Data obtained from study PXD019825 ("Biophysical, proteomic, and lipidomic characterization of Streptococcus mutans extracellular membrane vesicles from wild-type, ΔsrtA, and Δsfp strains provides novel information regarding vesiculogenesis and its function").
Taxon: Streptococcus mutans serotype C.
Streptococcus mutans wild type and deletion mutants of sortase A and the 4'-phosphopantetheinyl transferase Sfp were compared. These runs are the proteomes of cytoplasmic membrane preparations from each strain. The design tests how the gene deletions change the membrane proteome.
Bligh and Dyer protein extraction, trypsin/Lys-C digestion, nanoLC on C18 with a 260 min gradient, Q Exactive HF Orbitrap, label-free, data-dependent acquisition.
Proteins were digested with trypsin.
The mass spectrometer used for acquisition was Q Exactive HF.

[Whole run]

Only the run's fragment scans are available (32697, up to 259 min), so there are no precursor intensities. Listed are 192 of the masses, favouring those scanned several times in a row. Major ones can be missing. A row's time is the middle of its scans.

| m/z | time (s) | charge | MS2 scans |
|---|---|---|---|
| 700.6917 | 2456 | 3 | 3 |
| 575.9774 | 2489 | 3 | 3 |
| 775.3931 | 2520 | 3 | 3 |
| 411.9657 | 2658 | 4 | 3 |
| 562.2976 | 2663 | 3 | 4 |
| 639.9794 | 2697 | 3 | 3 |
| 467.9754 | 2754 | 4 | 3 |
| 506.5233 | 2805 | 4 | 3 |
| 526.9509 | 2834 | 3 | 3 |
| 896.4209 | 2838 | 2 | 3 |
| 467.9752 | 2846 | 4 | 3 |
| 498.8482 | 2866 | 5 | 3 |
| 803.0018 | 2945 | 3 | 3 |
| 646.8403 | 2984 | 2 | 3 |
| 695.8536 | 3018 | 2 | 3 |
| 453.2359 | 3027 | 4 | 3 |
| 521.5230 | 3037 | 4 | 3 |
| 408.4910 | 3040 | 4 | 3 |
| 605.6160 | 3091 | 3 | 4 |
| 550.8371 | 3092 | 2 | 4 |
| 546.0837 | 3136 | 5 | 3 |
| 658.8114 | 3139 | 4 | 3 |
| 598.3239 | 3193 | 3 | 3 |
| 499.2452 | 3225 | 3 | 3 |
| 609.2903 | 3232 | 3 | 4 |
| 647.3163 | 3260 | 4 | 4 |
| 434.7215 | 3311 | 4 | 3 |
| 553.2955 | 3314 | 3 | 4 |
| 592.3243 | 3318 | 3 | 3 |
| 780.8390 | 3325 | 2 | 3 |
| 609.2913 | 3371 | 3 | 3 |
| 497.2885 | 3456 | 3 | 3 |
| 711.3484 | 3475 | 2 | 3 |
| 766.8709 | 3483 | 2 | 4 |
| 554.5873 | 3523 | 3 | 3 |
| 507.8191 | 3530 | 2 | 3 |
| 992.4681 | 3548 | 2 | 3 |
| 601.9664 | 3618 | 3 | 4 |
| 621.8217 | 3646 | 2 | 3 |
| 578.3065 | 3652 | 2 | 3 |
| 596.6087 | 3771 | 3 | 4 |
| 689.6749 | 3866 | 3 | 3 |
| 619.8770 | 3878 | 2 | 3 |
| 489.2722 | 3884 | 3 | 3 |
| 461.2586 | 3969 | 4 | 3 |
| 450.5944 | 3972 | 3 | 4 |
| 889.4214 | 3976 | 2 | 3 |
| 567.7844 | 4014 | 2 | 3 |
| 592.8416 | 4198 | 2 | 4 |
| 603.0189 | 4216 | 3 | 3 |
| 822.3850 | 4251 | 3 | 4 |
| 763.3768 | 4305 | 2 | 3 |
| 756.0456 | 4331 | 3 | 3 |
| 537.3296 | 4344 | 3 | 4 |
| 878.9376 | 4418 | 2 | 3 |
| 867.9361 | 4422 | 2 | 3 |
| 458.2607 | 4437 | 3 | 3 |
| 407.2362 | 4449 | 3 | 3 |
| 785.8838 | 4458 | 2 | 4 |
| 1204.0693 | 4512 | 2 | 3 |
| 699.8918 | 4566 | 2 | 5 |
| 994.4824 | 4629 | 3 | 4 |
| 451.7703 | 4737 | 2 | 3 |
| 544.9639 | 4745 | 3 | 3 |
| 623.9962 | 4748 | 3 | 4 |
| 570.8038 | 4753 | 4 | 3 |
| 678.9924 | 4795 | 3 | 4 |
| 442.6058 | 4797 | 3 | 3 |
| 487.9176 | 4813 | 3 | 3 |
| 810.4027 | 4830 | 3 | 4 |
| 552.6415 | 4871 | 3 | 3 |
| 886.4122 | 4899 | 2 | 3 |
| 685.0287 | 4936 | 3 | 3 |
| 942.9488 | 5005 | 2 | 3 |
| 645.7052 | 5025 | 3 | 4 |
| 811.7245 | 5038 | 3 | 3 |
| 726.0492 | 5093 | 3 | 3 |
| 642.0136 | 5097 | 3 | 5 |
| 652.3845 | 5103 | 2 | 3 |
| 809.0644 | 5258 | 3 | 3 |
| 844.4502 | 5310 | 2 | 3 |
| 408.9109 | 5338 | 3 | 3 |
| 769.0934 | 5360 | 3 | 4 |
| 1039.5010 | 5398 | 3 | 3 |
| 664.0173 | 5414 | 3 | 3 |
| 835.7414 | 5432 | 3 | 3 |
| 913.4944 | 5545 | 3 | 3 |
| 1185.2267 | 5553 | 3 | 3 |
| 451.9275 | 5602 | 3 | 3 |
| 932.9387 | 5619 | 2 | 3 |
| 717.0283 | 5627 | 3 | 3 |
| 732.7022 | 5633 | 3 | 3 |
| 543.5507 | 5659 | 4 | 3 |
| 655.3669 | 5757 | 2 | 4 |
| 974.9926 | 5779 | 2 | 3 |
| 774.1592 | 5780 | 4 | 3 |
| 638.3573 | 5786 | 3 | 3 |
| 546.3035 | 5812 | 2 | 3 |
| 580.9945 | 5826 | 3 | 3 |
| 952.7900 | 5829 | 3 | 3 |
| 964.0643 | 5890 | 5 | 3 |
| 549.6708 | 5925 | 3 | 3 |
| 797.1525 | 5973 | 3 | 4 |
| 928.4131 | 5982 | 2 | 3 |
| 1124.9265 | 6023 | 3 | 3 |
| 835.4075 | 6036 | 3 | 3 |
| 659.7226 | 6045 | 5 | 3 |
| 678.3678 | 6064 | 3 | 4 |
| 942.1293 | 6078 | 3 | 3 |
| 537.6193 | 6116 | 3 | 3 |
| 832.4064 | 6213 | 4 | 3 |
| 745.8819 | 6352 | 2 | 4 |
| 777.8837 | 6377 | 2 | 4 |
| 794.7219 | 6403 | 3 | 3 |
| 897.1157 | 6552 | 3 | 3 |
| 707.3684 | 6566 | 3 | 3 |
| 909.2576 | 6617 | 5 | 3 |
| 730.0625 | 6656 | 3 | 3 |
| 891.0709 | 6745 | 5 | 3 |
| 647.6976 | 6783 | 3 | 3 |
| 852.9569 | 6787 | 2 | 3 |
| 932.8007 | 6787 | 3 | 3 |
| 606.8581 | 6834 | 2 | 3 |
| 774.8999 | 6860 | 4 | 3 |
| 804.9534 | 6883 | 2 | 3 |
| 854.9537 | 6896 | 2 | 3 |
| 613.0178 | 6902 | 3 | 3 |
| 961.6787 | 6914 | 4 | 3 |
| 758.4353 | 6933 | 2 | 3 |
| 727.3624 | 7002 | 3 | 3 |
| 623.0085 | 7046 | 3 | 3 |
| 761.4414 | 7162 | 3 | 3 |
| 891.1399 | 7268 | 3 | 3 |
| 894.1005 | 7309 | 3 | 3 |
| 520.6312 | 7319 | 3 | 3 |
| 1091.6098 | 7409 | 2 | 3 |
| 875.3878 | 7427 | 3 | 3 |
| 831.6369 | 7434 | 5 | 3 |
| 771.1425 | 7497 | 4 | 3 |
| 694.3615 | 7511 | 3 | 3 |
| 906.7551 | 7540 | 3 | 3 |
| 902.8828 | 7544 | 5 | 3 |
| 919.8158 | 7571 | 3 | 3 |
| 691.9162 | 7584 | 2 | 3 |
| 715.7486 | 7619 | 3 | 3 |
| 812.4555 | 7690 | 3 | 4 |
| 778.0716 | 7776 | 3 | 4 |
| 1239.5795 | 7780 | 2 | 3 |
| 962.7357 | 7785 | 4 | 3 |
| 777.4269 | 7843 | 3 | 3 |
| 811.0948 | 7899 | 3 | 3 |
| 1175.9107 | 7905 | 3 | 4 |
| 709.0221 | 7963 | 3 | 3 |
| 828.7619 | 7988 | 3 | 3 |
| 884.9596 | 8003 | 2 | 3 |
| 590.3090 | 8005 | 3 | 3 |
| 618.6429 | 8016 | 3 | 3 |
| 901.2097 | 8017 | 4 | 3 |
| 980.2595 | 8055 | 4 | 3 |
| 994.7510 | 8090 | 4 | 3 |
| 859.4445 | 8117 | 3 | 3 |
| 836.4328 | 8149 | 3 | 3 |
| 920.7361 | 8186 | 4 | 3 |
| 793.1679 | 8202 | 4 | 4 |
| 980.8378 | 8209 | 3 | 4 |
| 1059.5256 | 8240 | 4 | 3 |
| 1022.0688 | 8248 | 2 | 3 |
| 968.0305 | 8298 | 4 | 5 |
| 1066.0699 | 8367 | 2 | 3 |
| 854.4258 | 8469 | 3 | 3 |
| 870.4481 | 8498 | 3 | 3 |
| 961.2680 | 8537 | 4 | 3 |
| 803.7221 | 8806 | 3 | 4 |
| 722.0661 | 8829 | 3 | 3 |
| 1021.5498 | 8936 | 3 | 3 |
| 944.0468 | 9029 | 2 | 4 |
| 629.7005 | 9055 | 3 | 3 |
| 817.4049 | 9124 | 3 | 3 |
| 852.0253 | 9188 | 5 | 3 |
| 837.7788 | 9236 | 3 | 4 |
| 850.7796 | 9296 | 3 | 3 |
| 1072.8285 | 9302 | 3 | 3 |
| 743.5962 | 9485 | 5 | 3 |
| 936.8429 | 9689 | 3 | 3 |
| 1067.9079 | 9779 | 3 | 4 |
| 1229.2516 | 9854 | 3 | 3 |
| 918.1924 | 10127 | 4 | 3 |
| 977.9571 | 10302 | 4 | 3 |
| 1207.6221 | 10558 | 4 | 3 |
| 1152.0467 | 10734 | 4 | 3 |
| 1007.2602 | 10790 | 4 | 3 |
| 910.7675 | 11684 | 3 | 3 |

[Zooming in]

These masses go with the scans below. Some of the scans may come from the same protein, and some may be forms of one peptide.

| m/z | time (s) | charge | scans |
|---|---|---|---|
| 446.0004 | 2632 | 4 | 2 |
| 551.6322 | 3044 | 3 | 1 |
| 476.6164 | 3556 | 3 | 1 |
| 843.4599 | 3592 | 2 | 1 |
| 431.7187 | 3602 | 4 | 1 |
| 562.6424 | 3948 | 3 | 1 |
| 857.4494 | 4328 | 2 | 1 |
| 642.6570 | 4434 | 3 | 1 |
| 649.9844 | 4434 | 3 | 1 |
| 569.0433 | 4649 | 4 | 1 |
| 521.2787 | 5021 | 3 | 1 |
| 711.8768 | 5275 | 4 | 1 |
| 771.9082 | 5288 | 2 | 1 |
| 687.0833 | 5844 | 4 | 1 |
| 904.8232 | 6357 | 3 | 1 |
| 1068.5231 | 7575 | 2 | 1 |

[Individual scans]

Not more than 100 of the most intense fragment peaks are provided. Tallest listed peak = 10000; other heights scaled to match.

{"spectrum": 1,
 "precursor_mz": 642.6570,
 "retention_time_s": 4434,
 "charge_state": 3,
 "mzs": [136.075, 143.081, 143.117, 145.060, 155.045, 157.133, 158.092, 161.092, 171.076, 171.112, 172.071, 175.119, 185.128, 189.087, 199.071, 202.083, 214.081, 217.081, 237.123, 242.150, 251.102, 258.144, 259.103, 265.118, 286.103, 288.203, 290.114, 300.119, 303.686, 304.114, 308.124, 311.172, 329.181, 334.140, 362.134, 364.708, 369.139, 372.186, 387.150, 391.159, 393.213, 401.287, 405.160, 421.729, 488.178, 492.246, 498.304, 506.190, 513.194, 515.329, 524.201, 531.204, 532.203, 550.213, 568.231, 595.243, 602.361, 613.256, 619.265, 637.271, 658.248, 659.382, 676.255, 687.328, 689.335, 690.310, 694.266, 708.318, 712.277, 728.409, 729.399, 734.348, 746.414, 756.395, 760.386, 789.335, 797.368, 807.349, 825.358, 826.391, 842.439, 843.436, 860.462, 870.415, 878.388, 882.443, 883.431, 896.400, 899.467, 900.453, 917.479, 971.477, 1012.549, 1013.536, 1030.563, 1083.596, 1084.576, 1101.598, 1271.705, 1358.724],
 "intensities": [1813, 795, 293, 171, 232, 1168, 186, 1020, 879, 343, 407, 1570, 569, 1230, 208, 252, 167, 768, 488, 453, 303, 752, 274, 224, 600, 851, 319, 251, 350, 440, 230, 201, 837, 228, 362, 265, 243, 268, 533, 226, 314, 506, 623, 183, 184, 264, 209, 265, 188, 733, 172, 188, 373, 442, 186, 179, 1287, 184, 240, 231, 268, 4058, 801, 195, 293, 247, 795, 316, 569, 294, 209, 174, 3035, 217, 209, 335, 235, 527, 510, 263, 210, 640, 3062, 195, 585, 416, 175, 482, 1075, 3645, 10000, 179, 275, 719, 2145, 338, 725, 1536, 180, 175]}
Proposed sequence: STDTYSGIAIGNSGSNLLR, 0.99
Marked peaks:
m/z 917.479: y9
m/z 659.382: y6
m/z 900.453: y9-NH3
m/z 860.462: y8
m/z 746.414: y7
m/z 1030.563: y10
m/z 136.075: imm. Y
m/z 175.119: y1
m/z 1101.598: y11
m/z 602.361: y5
m/z 189.087: b2
m/z 157.133: IA-CO internal
m/z 899.467: y9-H2O
m/z 161.092: a2
m/z 171.076: b2-H2O
m/z 288.203: y2
m/z 329.181: SGIA internal
m/z 694.266: b7-H2O
m/z 217.081: TD internal
m/z 258.144: SGI internal
m/z 515.329: y4
m/z 1084.576: y11-NH3
m/z 1013.536: y10-NH3
m/z 843.436: y8-NH3
m/z 405.160: b4
m/z 286.103: b3-H2O
m/z 878.388: b9-H2O
m/z 185.128: IA internal
m/z 712.277: b7
m/z 387.150: b4-H2O
m/z 807.349: b8-H2O
m/z 825.358: b8
m/z 401.287: y3
m/z 237.123: TY-CO internal
m/z 896.400: b9
m/z 242.150: GIA internal
m/z 550.213: b5-H2O
m/z 304.114: b3
m/z 172.071: GN internal
m/z 171.112: GI internal
m/z 1083.596: y11-H2O
m/z 290.114: YSG-H2O internal
m/z 251.102: YS internal
m/z 728.409: y7-H2O
m/z 143.117: GI-CO internal
m/z 1012.549: y10-H2O
m/z 259.103: GNS internal
m/z 372.186: IGNS internal
m/z 364.708: y7-H2O 2+
m/z 202.083: NS internal
m/z 797.368: a8
m/z 308.124: YSG internal
m/z 265.118: TY internal
m/z 842.439: y8-H2O
m/z 498.304: y4-NH3
m/z 199.071: TD-H2O internal
m/z 158.092: y1-NH3
m/z 421.729: y8-H2O 2+
m/z 1271.705: y13
m/z 145.060: SG internal

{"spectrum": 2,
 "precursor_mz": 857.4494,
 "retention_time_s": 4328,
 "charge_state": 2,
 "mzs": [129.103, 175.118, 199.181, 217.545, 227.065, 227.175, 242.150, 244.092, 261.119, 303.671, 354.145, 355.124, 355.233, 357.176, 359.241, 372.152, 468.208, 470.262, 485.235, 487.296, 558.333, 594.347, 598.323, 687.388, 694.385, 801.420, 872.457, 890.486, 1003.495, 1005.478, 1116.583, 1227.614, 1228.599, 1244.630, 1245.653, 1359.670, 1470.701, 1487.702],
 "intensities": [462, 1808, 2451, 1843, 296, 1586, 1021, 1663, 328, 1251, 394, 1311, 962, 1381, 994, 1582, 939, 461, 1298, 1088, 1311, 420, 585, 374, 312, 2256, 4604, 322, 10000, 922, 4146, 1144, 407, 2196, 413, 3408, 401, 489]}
Proposed sequence: ILQDQIMANEAQALR, 0.99
Marked peaks:
m/z 1003.495: y9
m/z 872.457: y8
m/z 1116.583: y10
m/z 1359.670: y12
m/z 199.181: a2
m/z 801.420: y7
m/z 1244.630: y11
m/z 175.118: y1
m/z 244.092: QD internal
m/z 227.175: b2
m/z 372.152: QDQ internal
m/z 357.176: LQD internal
m/z 558.333: y5
m/z 485.235: LQDQ internal
m/z 1227.614: b11
m/z 487.296: y4
m/z 242.150: LQ internal
m/z 359.241: y3
m/z 355.233: b3
m/z 598.323: b5
m/z 1487.702: y13
m/z 470.262: b4
m/z 1470.701: y13-NH3
m/z 687.388: y6
m/z 694.385: b6-NH3

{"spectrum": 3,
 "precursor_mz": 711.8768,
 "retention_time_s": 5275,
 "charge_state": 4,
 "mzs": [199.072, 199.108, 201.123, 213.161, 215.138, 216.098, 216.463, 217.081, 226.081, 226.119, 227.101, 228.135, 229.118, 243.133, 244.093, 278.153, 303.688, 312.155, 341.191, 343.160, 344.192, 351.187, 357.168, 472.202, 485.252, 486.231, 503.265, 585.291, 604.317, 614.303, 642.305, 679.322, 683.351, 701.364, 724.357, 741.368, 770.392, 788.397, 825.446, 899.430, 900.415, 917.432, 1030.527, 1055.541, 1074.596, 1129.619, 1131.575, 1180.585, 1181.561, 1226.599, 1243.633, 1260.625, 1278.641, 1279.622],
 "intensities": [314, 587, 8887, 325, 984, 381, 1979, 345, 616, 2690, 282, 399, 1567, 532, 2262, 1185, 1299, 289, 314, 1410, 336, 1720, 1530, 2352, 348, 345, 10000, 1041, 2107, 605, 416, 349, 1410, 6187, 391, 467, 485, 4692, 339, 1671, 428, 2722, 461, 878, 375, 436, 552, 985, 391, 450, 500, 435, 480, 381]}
Proposed sequence: DLNELGVKADGNKVIFTLESPTPQMK, 0.99
Marked peaks:
m/z 503.265: y4
m/z 201.123: a2
m/z 701.364: y6
m/z 788.397: y7
m/z 917.432: y8
m/z 226.119: PQ internal
m/z 472.202: b4
m/z 244.093: NE internal
m/z 604.317: y5
m/z 351.187: y6 2+
m/z 899.430: y8-H2O
m/z 229.118: b2
m/z 343.160: b3
m/z 683.351: y6-H2O
m/z 278.153: y2
m/z 585.291: b5
m/z 215.138: TL internal
m/z 1055.541: b10
m/z 226.081: NE-H2O internal
m/z 199.108: PT internal
m/z 1131.575: y10
m/z 243.133: EL internal
m/z 770.392: y7-H2O
m/z 1278.641: y11
m/z 741.368: b7
m/z 1030.527: y9
m/z 1226.599: b12
m/z 1260.625: y11-H2O
m/z 900.415: y8-NH3
m/z 642.305: b6
m/z 228.135: LN internal
m/z 724.357: b7-NH3
m/z 216.098: NE-CO internal
m/z 485.252: b14 3+
m/z 217.081: ES internal
m/z 486.231: y4-NH3
m/z 213.161: VI internal
m/z 199.072: ES-H2O internal

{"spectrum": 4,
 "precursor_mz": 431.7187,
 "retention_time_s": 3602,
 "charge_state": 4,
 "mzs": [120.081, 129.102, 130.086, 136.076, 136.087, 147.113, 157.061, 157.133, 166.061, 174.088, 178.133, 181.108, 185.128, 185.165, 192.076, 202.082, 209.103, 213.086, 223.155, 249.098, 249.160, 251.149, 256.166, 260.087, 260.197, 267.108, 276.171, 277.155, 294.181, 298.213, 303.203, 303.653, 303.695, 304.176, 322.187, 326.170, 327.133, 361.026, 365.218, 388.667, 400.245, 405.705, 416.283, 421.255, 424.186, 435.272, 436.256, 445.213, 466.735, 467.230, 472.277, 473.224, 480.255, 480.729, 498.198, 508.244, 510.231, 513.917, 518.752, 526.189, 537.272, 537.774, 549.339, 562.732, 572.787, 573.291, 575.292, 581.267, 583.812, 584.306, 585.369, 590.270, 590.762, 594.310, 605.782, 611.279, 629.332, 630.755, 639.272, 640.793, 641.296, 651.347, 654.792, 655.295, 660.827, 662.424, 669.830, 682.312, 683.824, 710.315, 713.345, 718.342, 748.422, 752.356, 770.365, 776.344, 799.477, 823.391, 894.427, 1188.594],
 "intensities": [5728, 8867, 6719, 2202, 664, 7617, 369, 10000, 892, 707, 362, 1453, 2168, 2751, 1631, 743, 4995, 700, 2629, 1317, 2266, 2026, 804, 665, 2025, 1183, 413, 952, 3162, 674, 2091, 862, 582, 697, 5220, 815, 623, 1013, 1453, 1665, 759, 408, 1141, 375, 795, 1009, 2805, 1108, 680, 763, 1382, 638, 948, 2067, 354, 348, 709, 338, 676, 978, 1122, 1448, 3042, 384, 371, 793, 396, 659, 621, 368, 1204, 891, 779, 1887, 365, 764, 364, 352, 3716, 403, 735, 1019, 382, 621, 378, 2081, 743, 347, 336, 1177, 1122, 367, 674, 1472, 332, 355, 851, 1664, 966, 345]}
Proposed sequence: AINSGDIKDLNELGVK + a calcium ion in place of two protons (+37.947 Da) (site open), 0.90
Marked peaks:
m/z 157.133: a2
m/z 129.102: y1-H2O
m/z 147.113: y1
m/z 130.086: y1-NH3
m/z 185.128: b2
m/z 303.203: y3
m/z 416.283: y4
m/z 713.345: y13 2+
m/z 669.830: y12 2+
m/z 518.752: y9-NH3 2+
m/z 260.087: SGD internal
m/z 583.812: y10 2+
m/z 405.705: y7 2+
m/z 575.292: y10-NH3 2+
m/z 654.792: b12 2+
m/z 660.827: y12-H2O 2+
m/z 513.917: y14 3+
m/z 770.365: y14 2+

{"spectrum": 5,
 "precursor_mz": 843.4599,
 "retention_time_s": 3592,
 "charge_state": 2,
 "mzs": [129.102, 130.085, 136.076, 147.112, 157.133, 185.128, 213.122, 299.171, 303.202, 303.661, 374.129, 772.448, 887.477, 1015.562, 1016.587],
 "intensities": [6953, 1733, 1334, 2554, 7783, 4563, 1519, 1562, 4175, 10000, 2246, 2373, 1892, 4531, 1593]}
Relative to scan 4, the neutral mass is about 37.94 Da lighter. The peaks in common include scan 4's b2, y1 and y3.
Proposed sequence: AINSGDIKDLNELGVK, 0.90
Marked peaks:
m/z 157.133: a2
m/z 129.102: y1-H2O
m/z 185.128: b2
m/z 1015.562: y9
m/z 303.202: y3
m/z 147.112: y1
m/z 772.448: y7
m/z 374.129: NSGD internal
m/z 887.477: y8
m/z 130.085: y1-NH3
m/z 299.171: b3

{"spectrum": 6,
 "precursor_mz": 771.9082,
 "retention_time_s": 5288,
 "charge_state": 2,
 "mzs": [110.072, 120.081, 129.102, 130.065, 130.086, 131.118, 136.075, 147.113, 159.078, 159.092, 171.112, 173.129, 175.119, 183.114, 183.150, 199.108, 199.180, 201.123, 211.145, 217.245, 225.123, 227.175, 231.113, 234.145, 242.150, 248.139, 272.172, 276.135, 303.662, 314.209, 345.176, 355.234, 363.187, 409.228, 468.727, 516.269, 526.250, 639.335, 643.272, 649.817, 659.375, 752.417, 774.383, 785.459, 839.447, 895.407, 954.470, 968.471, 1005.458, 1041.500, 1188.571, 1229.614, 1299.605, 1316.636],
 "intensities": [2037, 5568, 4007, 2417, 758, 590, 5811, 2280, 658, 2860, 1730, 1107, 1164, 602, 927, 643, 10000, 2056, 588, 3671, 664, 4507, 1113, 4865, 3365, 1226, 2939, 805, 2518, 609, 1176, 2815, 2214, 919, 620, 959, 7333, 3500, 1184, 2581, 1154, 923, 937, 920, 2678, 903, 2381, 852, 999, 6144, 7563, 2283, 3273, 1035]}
Proposed sequence: ILQFSDSLLYESK, 0.99
Marked peaks:
m/z 199.180: a2
m/z 1188.571: y10
m/z 526.250: y4
m/z 1041.500: y9
m/z 136.075: imm. Y
m/z 120.081: imm. F
m/z 234.145: y2
m/z 227.175: b2
m/z 129.102: y1-H2O
m/z 639.335: y5
m/z 242.150: LQ internal
m/z 1299.605: y11-NH3
m/z 355.234: b3
m/z 839.447: y7
m/z 649.817: y11-H2O 2+
m/z 954.470: y8
m/z 147.113: y1
m/z 363.187: y3
m/z 201.123: SL internal
m/z 248.139: QF-CO internal
m/z 345.176: y3-H2O
m/z 173.129: SL-CO internal
m/z 1316.636: y11
m/z 752.417: y6
m/z 276.135: QF internal
m/z 130.086: y1-NH3
m/z 314.209: SLL internal
m/z 183.114: SL-H2O internal

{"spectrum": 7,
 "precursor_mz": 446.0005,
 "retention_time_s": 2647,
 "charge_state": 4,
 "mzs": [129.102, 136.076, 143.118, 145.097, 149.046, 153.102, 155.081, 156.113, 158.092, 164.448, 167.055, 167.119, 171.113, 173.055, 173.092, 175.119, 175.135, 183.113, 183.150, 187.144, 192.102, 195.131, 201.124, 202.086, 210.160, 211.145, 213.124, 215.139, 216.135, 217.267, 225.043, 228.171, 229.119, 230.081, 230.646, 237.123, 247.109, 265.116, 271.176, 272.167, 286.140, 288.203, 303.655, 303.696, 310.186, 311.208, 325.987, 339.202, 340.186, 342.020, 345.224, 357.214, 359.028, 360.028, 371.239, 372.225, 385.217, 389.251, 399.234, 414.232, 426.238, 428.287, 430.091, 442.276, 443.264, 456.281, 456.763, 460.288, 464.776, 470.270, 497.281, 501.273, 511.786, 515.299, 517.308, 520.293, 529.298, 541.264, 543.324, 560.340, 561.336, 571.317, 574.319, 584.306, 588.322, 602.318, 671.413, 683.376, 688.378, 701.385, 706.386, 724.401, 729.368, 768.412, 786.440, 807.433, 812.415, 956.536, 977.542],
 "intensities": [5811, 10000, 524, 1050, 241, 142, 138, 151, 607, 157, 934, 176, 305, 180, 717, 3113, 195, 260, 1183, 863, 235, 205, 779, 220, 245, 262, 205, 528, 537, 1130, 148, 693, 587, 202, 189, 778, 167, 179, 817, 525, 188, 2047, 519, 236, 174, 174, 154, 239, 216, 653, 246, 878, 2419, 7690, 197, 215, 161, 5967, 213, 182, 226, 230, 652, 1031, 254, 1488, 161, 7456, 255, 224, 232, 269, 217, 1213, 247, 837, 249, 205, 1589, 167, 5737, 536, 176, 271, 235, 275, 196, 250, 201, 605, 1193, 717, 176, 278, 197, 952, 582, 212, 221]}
Proposed sequence: KVEVSKDGLTYTATLR, 0.99
Marked peaks:
m/z 136.076: imm. Y
m/z 460.288: y4
m/z 389.251: y3
m/z 561.336: y5
m/z 175.119: y1
m/z 288.203: y2
m/z 456.281: b4
m/z 706.386: y6-H2O
m/z 145.097: TA-CO internal
m/z 442.276: y4-H2O
m/z 807.433: y7-H2O
m/z 357.214: b3
m/z 187.144: LT-CO internal
m/z 520.293: b10-H2O 2+
m/z 271.176: y2-NH3
m/z 201.124: VE-CO internal
m/z 237.123: TY-CO internal
m/z 724.401: y6
m/z 173.092: TA internal
m/z 228.171: b2
m/z 158.092: y1-NH3
m/z 229.119: VE internal
m/z 216.135: SK internal
m/z 215.139: LT internal
m/z 272.167: y5-H2O 2+
m/z 143.118: GL-CO internal
m/z 171.113: GL internal
m/z 602.318: b11-NH3 2+
m/z 211.145: b2-NH3
m/z 443.264: y4-NH3
m/z 529.298: b10 2+
m/z 210.160: b2-H2O
m/z 339.202: b3-H2O
m/z 428.287: a4
m/z 977.542: y9-H2O
m/z 340.186: b3-NH3
m/z 372.225: y3-NH3
m/z 956.536: b9
m/z 195.131: y3 2+
m/z 786.440: b7
m/z 371.239: y3-H2O
m/z 671.413: b6
m/z 230.646: y4 2+
m/z 286.140: DGL internal
m/z 414.232: KDGL internal
m/z 173.055: DG internal
m/z 265.116: TY internal
m/z 247.109: TY-H2O internal
m/z 155.081: TA-H2O internal

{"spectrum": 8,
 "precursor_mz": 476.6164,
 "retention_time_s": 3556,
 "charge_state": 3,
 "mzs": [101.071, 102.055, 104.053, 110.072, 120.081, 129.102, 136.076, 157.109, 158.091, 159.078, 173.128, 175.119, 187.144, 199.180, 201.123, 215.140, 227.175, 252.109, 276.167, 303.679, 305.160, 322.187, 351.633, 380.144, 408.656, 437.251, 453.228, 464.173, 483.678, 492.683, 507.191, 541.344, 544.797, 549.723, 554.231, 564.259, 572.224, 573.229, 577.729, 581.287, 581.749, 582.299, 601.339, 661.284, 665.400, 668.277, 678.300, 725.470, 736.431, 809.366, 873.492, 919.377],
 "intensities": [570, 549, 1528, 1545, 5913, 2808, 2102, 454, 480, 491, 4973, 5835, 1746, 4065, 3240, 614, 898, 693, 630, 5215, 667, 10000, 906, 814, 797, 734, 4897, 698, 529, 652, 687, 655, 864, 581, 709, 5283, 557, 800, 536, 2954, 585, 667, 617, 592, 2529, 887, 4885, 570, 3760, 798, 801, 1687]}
Proposed sequence: LLITNHAYLLTR, 0.99
Marked peaks:
m/z 175.119: y1
m/z 199.180: a2
m/z 736.431: y6
m/z 665.400: y5
m/z 136.076: imm. Y
m/z 110.072: imm. H
m/z 227.175: b2
m/z 544.797: y9 2+
m/z 873.492: y7
m/z 437.251: y7 2+
m/z 276.167: y2
m/z 601.339: y10 2+
m/z 158.091: y1-NH3
m/z 157.109: y1-H2O

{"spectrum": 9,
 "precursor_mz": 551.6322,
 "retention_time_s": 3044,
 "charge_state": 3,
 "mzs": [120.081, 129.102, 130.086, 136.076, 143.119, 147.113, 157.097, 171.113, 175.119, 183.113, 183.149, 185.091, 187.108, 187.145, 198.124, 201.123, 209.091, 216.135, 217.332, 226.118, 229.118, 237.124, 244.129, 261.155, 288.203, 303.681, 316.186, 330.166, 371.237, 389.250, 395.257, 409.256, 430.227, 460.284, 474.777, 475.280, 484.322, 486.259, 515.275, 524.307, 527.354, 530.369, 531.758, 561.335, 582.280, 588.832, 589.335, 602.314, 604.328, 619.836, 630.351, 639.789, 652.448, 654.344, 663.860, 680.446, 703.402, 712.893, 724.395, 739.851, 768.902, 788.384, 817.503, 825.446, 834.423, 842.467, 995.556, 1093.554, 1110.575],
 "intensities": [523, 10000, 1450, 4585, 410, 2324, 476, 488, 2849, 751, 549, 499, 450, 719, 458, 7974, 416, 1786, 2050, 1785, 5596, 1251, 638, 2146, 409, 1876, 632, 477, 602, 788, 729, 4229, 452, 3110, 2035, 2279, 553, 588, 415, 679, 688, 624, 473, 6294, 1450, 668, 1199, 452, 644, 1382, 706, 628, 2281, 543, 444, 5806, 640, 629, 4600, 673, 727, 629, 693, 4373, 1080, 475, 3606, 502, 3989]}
Against scan 7, this peptide measures about 128.10 Da lighter. Shared peaks include scan 7's y1, y2, y3, y4, y5 and y6. Shifted by that mass: that scan's b3 to 229.118 (b2 here).
Proposed sequence: VEVSKDGLTYTATLR, 0.99
Marked peaks:
m/z 201.123: a2
m/z 561.335: y5
m/z 229.118: b2
m/z 724.395: y6
m/z 136.076: imm. Y
m/z 825.446: y7
m/z 1110.575: y10
m/z 995.556: y9
m/z 460.284: y4
m/z 175.119: y1
m/z 216.135: SK internal
m/z 619.836: y11 2+
m/z 389.250: y3
m/z 768.902: y14-NH3 2+
m/z 244.129: KD internal
m/z 712.893: y13 2+
m/z 371.237: y3-H2O
m/z 654.344: y12-H2O 2+
m/z 1093.554: y10-NH3
m/z 171.113: GL internal
m/z 198.124: SK-H2O internal
m/z 430.227: VSKD internal
m/z 187.108: VS internal
m/z 143.119: GL-CO internal
m/z 288.203: y2

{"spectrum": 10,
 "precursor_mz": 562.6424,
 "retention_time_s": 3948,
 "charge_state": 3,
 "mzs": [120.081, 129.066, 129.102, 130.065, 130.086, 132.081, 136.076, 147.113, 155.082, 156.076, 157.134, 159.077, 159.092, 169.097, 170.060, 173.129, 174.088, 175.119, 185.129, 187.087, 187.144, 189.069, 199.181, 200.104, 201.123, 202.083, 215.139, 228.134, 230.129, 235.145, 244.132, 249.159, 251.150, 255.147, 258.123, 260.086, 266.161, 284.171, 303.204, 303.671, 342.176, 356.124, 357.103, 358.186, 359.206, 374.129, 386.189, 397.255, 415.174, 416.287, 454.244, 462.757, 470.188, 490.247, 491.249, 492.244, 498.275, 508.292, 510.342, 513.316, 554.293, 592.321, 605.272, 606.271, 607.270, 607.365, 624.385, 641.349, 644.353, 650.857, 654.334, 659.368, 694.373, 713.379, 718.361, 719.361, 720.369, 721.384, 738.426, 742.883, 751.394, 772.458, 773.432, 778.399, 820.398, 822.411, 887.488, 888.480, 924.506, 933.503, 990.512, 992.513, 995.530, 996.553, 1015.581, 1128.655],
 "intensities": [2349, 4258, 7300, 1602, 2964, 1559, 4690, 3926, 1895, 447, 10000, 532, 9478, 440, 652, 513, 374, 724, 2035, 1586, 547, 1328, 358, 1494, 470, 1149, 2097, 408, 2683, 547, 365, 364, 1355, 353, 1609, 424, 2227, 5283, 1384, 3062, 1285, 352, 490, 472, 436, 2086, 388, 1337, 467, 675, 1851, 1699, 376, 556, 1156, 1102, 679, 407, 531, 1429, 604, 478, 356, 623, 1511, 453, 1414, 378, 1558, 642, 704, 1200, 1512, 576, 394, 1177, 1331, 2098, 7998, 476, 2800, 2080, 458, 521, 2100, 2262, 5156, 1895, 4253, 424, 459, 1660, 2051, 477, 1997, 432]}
Same neutral mass as scan 5, at another charge, but 6 min later. Recurring here: scan 5's b2, y1, y3, y7, y8 and y9.
Proposed sequence: AINSGDIKDLNELGVK, 0.99
Marked peaks:
m/z 157.134: a2
m/z 129.102: y1-H2O
m/z 887.488: y8
m/z 147.113: y1
m/z 130.086: y1-NH3
m/z 751.394: y14 2+
m/z 374.129: NSGD internal
m/z 772.458: y7
m/z 185.129: b2
m/z 1015.581: y9
m/z 694.373: y13 2+
m/z 303.204: y3
m/z 659.368: y6
m/z 416.287: y4
m/z 650.857: y12 2+
m/z 742.883: y14-NH3 2+
m/z 1128.655: y10
m/z 260.086: SGD internal
m/z 508.292: y9 2+

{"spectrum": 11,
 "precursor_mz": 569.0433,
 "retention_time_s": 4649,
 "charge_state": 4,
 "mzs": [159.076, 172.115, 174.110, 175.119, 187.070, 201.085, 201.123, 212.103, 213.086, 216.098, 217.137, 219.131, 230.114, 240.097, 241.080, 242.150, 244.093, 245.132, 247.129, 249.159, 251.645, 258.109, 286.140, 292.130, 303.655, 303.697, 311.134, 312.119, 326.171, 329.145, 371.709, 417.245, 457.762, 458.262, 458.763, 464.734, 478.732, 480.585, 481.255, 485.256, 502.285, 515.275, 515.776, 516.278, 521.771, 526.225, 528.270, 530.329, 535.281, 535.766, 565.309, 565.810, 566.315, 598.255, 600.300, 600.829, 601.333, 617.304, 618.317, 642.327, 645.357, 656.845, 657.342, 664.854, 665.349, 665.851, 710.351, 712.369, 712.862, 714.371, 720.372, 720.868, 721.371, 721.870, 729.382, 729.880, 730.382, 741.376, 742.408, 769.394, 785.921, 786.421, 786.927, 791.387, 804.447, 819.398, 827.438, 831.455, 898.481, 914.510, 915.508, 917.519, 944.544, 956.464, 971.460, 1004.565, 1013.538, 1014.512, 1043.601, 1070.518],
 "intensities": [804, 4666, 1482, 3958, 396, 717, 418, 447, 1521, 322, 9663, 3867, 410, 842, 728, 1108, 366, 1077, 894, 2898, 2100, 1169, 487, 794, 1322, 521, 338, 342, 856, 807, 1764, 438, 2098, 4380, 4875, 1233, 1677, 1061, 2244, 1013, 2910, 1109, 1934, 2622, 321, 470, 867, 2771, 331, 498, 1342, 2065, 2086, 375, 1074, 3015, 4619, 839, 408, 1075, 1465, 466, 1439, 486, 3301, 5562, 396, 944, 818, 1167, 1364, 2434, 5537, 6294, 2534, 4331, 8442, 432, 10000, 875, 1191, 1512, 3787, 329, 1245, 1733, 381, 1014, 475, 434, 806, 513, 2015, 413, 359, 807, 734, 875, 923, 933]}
Proposed sequence: HKGLYENEVYQGIPDLLER, 0.90
Marked peaks:
m/z 742.408: y6
m/z 175.119: y1
m/z 530.329: y4
m/z 371.709: y6 2+
m/z 645.357: y5
m/z 657.342: b17 3+
m/z 1070.518: b9
m/z 617.304: b10 2+
m/z 535.766: b9 2+
m/z 417.245: y3
m/z 971.460: b8

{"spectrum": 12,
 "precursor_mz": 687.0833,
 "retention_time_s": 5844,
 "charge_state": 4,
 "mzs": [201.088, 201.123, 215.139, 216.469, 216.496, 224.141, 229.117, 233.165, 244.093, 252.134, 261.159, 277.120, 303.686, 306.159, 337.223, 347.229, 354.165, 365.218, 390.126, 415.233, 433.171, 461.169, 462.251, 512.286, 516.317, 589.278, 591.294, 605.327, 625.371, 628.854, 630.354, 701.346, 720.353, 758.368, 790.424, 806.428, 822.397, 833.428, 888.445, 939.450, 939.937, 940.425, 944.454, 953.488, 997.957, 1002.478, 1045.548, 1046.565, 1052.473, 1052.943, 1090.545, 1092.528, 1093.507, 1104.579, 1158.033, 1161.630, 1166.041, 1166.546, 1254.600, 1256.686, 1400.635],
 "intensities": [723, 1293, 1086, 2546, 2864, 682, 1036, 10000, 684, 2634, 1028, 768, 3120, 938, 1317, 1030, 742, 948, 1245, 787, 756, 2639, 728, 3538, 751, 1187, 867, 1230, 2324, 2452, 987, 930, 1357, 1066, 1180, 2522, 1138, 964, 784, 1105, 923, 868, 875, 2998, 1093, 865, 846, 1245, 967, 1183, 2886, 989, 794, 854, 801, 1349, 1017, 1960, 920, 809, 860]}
Proposed sequence: FIGPPLQDSFENFYHFSKEDSLK, 0.99
Marked peaks:
m/z 233.165: a2
m/z 512.286: b5
m/z 953.488: y8
m/z 1090.545: y9
m/z 252.134: GPP internal
m/z 806.428: y7
m/z 625.371: b6
m/z 1166.546: y19 2+ isotope
m/z 822.397: y13 2+
m/z 939.450: y15 2+
m/z 347.229: y3
m/z 261.159: b2
m/z 1166.041: y19 2+
m/z 1052.473: y17-NH3 2+
m/z 365.218: IGPP internal
m/z 591.294: y5
m/z 415.233: b4
m/z 462.251: y4

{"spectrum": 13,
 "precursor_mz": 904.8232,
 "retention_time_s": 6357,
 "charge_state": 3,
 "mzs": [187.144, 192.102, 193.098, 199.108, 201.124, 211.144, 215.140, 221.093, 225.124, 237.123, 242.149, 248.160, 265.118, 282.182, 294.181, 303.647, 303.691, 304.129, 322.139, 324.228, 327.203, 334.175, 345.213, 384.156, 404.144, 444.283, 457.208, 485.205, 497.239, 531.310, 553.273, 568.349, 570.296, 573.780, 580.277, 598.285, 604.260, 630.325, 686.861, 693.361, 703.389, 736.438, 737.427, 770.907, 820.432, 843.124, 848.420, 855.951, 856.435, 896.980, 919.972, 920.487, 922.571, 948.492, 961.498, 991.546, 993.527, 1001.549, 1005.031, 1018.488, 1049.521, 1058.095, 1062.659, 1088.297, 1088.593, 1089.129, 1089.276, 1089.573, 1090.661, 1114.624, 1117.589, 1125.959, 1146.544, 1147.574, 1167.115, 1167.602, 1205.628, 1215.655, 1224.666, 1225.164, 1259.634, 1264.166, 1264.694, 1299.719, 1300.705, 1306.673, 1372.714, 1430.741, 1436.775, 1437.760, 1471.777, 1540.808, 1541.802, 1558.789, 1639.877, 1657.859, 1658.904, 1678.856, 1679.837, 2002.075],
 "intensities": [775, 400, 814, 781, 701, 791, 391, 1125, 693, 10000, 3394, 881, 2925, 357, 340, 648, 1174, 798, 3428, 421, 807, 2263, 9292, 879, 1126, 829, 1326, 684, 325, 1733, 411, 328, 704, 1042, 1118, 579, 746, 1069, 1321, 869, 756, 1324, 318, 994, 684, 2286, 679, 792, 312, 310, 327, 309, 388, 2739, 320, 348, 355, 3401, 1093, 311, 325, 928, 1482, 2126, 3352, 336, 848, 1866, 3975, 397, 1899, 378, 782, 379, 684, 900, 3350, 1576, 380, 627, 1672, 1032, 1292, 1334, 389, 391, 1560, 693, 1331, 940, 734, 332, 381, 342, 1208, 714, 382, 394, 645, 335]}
Proposed sequence: TYGYLLPLLNQHGEEQIIVSVPTK, 0.99
Marked peaks:
m/z 237.123: a2
m/z 345.213: y3
m/z 322.139: b3
m/z 1001.549: y18 2+
m/z 265.118: b2
m/z 334.175: GYL internal
m/z 531.310: y5
m/z 1215.655: y22-H2O 2+
m/z 1299.719: y12
m/z 1436.775: y13
m/z 457.208: a4
m/z 580.277: b5-H2O
m/z 1058.095: y19 2+
m/z 248.160: y2
m/z 384.156: YGY internal
m/z 693.361: b6-H2O
m/z 444.283: y4
m/z 327.203: y3-H2O
m/z 304.129: b3-H2O
m/z 703.389: PLLNQH internal
m/z 485.205: b4
m/z 1225.164: y22 2+ isotope
m/z 598.285: b5
m/z 324.228: LLP internal
m/z 1114.624: y20 2+
m/z 1678.856: y15
m/z 1224.666: y22 2+
m/z 2002.075: y18
m/z 919.972: b16-H2O 2+
m/z 497.239: YGYL internal
m/z 856.435: b15-NH3 2+

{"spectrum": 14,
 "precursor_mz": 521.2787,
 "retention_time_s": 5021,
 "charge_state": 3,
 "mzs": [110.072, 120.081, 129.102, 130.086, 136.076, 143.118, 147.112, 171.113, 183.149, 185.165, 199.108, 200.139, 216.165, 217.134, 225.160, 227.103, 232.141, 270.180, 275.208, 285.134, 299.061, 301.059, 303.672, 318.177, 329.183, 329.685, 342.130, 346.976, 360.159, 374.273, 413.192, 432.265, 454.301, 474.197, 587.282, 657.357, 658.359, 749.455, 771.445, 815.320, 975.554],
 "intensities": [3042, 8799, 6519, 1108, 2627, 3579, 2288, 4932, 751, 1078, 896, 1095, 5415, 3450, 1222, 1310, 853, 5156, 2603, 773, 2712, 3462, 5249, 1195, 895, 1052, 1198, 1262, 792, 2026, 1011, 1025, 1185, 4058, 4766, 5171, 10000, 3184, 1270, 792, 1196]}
Proposed sequence: LPFDNPEDLFVKK, 0.85
Marked peaks:
m/z 120.081: imm. F
m/z 129.102: y1-H2O
m/z 587.282: b5
m/z 474.197: PFDN internal
m/z 749.455: y6
m/z 275.208: y2
m/z 147.112: y1
m/z 374.273: y3
m/z 342.130: PED internal
m/z 975.554: y8
m/z 130.086: y1-NH3
m/z 183.149: a2

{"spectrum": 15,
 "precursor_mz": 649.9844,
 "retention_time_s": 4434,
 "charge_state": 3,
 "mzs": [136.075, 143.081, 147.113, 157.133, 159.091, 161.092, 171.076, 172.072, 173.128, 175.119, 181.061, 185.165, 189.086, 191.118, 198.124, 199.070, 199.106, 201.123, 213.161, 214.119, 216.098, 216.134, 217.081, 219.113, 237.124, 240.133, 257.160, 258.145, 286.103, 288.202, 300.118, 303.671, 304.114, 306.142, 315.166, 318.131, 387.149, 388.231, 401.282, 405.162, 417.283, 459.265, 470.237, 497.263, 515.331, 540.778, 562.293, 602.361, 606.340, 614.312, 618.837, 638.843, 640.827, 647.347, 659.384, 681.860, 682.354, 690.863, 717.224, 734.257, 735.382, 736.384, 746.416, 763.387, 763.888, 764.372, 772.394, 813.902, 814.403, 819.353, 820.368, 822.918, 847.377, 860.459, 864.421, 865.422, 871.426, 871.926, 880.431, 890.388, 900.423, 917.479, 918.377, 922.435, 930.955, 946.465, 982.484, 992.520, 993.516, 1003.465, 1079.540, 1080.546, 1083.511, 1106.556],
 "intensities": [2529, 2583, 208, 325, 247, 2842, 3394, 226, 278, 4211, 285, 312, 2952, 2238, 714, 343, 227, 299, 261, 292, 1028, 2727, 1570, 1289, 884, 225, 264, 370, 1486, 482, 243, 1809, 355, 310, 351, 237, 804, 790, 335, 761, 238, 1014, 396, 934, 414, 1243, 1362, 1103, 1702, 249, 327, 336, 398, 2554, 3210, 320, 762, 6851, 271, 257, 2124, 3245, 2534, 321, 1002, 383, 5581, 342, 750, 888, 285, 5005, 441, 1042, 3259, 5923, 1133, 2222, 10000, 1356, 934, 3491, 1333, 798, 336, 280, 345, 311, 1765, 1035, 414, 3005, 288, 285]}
Proposed sequence: unassigned

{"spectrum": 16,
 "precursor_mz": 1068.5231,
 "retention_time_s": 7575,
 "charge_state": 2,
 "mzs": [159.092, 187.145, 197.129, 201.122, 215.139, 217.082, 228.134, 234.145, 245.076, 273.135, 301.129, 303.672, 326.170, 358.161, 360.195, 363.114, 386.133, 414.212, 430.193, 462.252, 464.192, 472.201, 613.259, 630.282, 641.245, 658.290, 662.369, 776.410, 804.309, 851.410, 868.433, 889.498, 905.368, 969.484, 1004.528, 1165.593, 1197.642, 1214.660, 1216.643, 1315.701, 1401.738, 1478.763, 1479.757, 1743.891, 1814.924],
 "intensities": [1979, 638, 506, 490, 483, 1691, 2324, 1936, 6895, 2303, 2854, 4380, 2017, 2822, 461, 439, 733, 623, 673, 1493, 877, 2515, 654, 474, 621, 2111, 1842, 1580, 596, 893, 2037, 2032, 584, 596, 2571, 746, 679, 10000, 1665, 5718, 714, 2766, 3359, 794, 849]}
Proposed sequence: unidentified

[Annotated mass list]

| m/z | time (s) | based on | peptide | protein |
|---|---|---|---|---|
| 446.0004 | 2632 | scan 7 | KVEVSKDGLTYTATLR | oppA |
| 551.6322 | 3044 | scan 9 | VEVSKDGLTYTATLR | oppA |
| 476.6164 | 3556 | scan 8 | LLITNHAYLLTR | dinG |
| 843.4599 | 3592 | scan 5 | AINSGDIKDLNELGVK | oppA |
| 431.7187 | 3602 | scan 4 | AINSGDIKDLNELGVK and a calcium ion in place of two protons (+37.947 Da), position not fixed by the fragments | oppA |
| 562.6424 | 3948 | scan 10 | AINSGDIKDLNELGVK | oppA |
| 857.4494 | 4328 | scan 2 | ILQDQIMANEAQALR | dinG |
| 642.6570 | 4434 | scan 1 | STDTYSGIAIGNSGSNLLR | oppA |
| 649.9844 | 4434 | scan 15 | unknown | - |
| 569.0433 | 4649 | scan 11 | HKGLYENEVYQGIPDLLER | HAD family hydrolase (A0AAX1K3C6) |
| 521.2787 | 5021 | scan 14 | LPFDNPEDLFVKK | dinG |
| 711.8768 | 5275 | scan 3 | DLNELGVKADGNKVIFTLESPTPQMK | oppA |
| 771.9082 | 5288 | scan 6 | ILQFSDSLLYESK | dinG |
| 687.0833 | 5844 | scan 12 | FIGPPLQDSFENFYHFSKEDSLK | HAD family hydrolase (A0AAX1K3C6) |
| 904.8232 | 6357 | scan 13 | TYGYLLPLLNQHGEEQIIVSVPTK | dinG |
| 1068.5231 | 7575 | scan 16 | unknown | - |

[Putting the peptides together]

- Scans 1, 3, 4, 5, 7, 9 and 10: 5 peptides of Oligopeptide ABC transporter, substrate-binding protein OppA (oppA, Q8DW25). These scans cover residues 56-74, 88-103 and 149-182 of its 549 residues.
- Scans 2, 6, 8, 13 and 14: 5 peptides of 3'-5' exonuclease DinG (dinG, A0AAX1K382). These scans cover residues 203-215, 300-338, 438-449 and 745-757 of its 842 residues.
- Scans 11 and 12: 2 peptides of HAD family hydrolase (IGS65_002060, A0AAX1K3C6). These scans cover residues 44-66 and 77-95 of its 214 residues.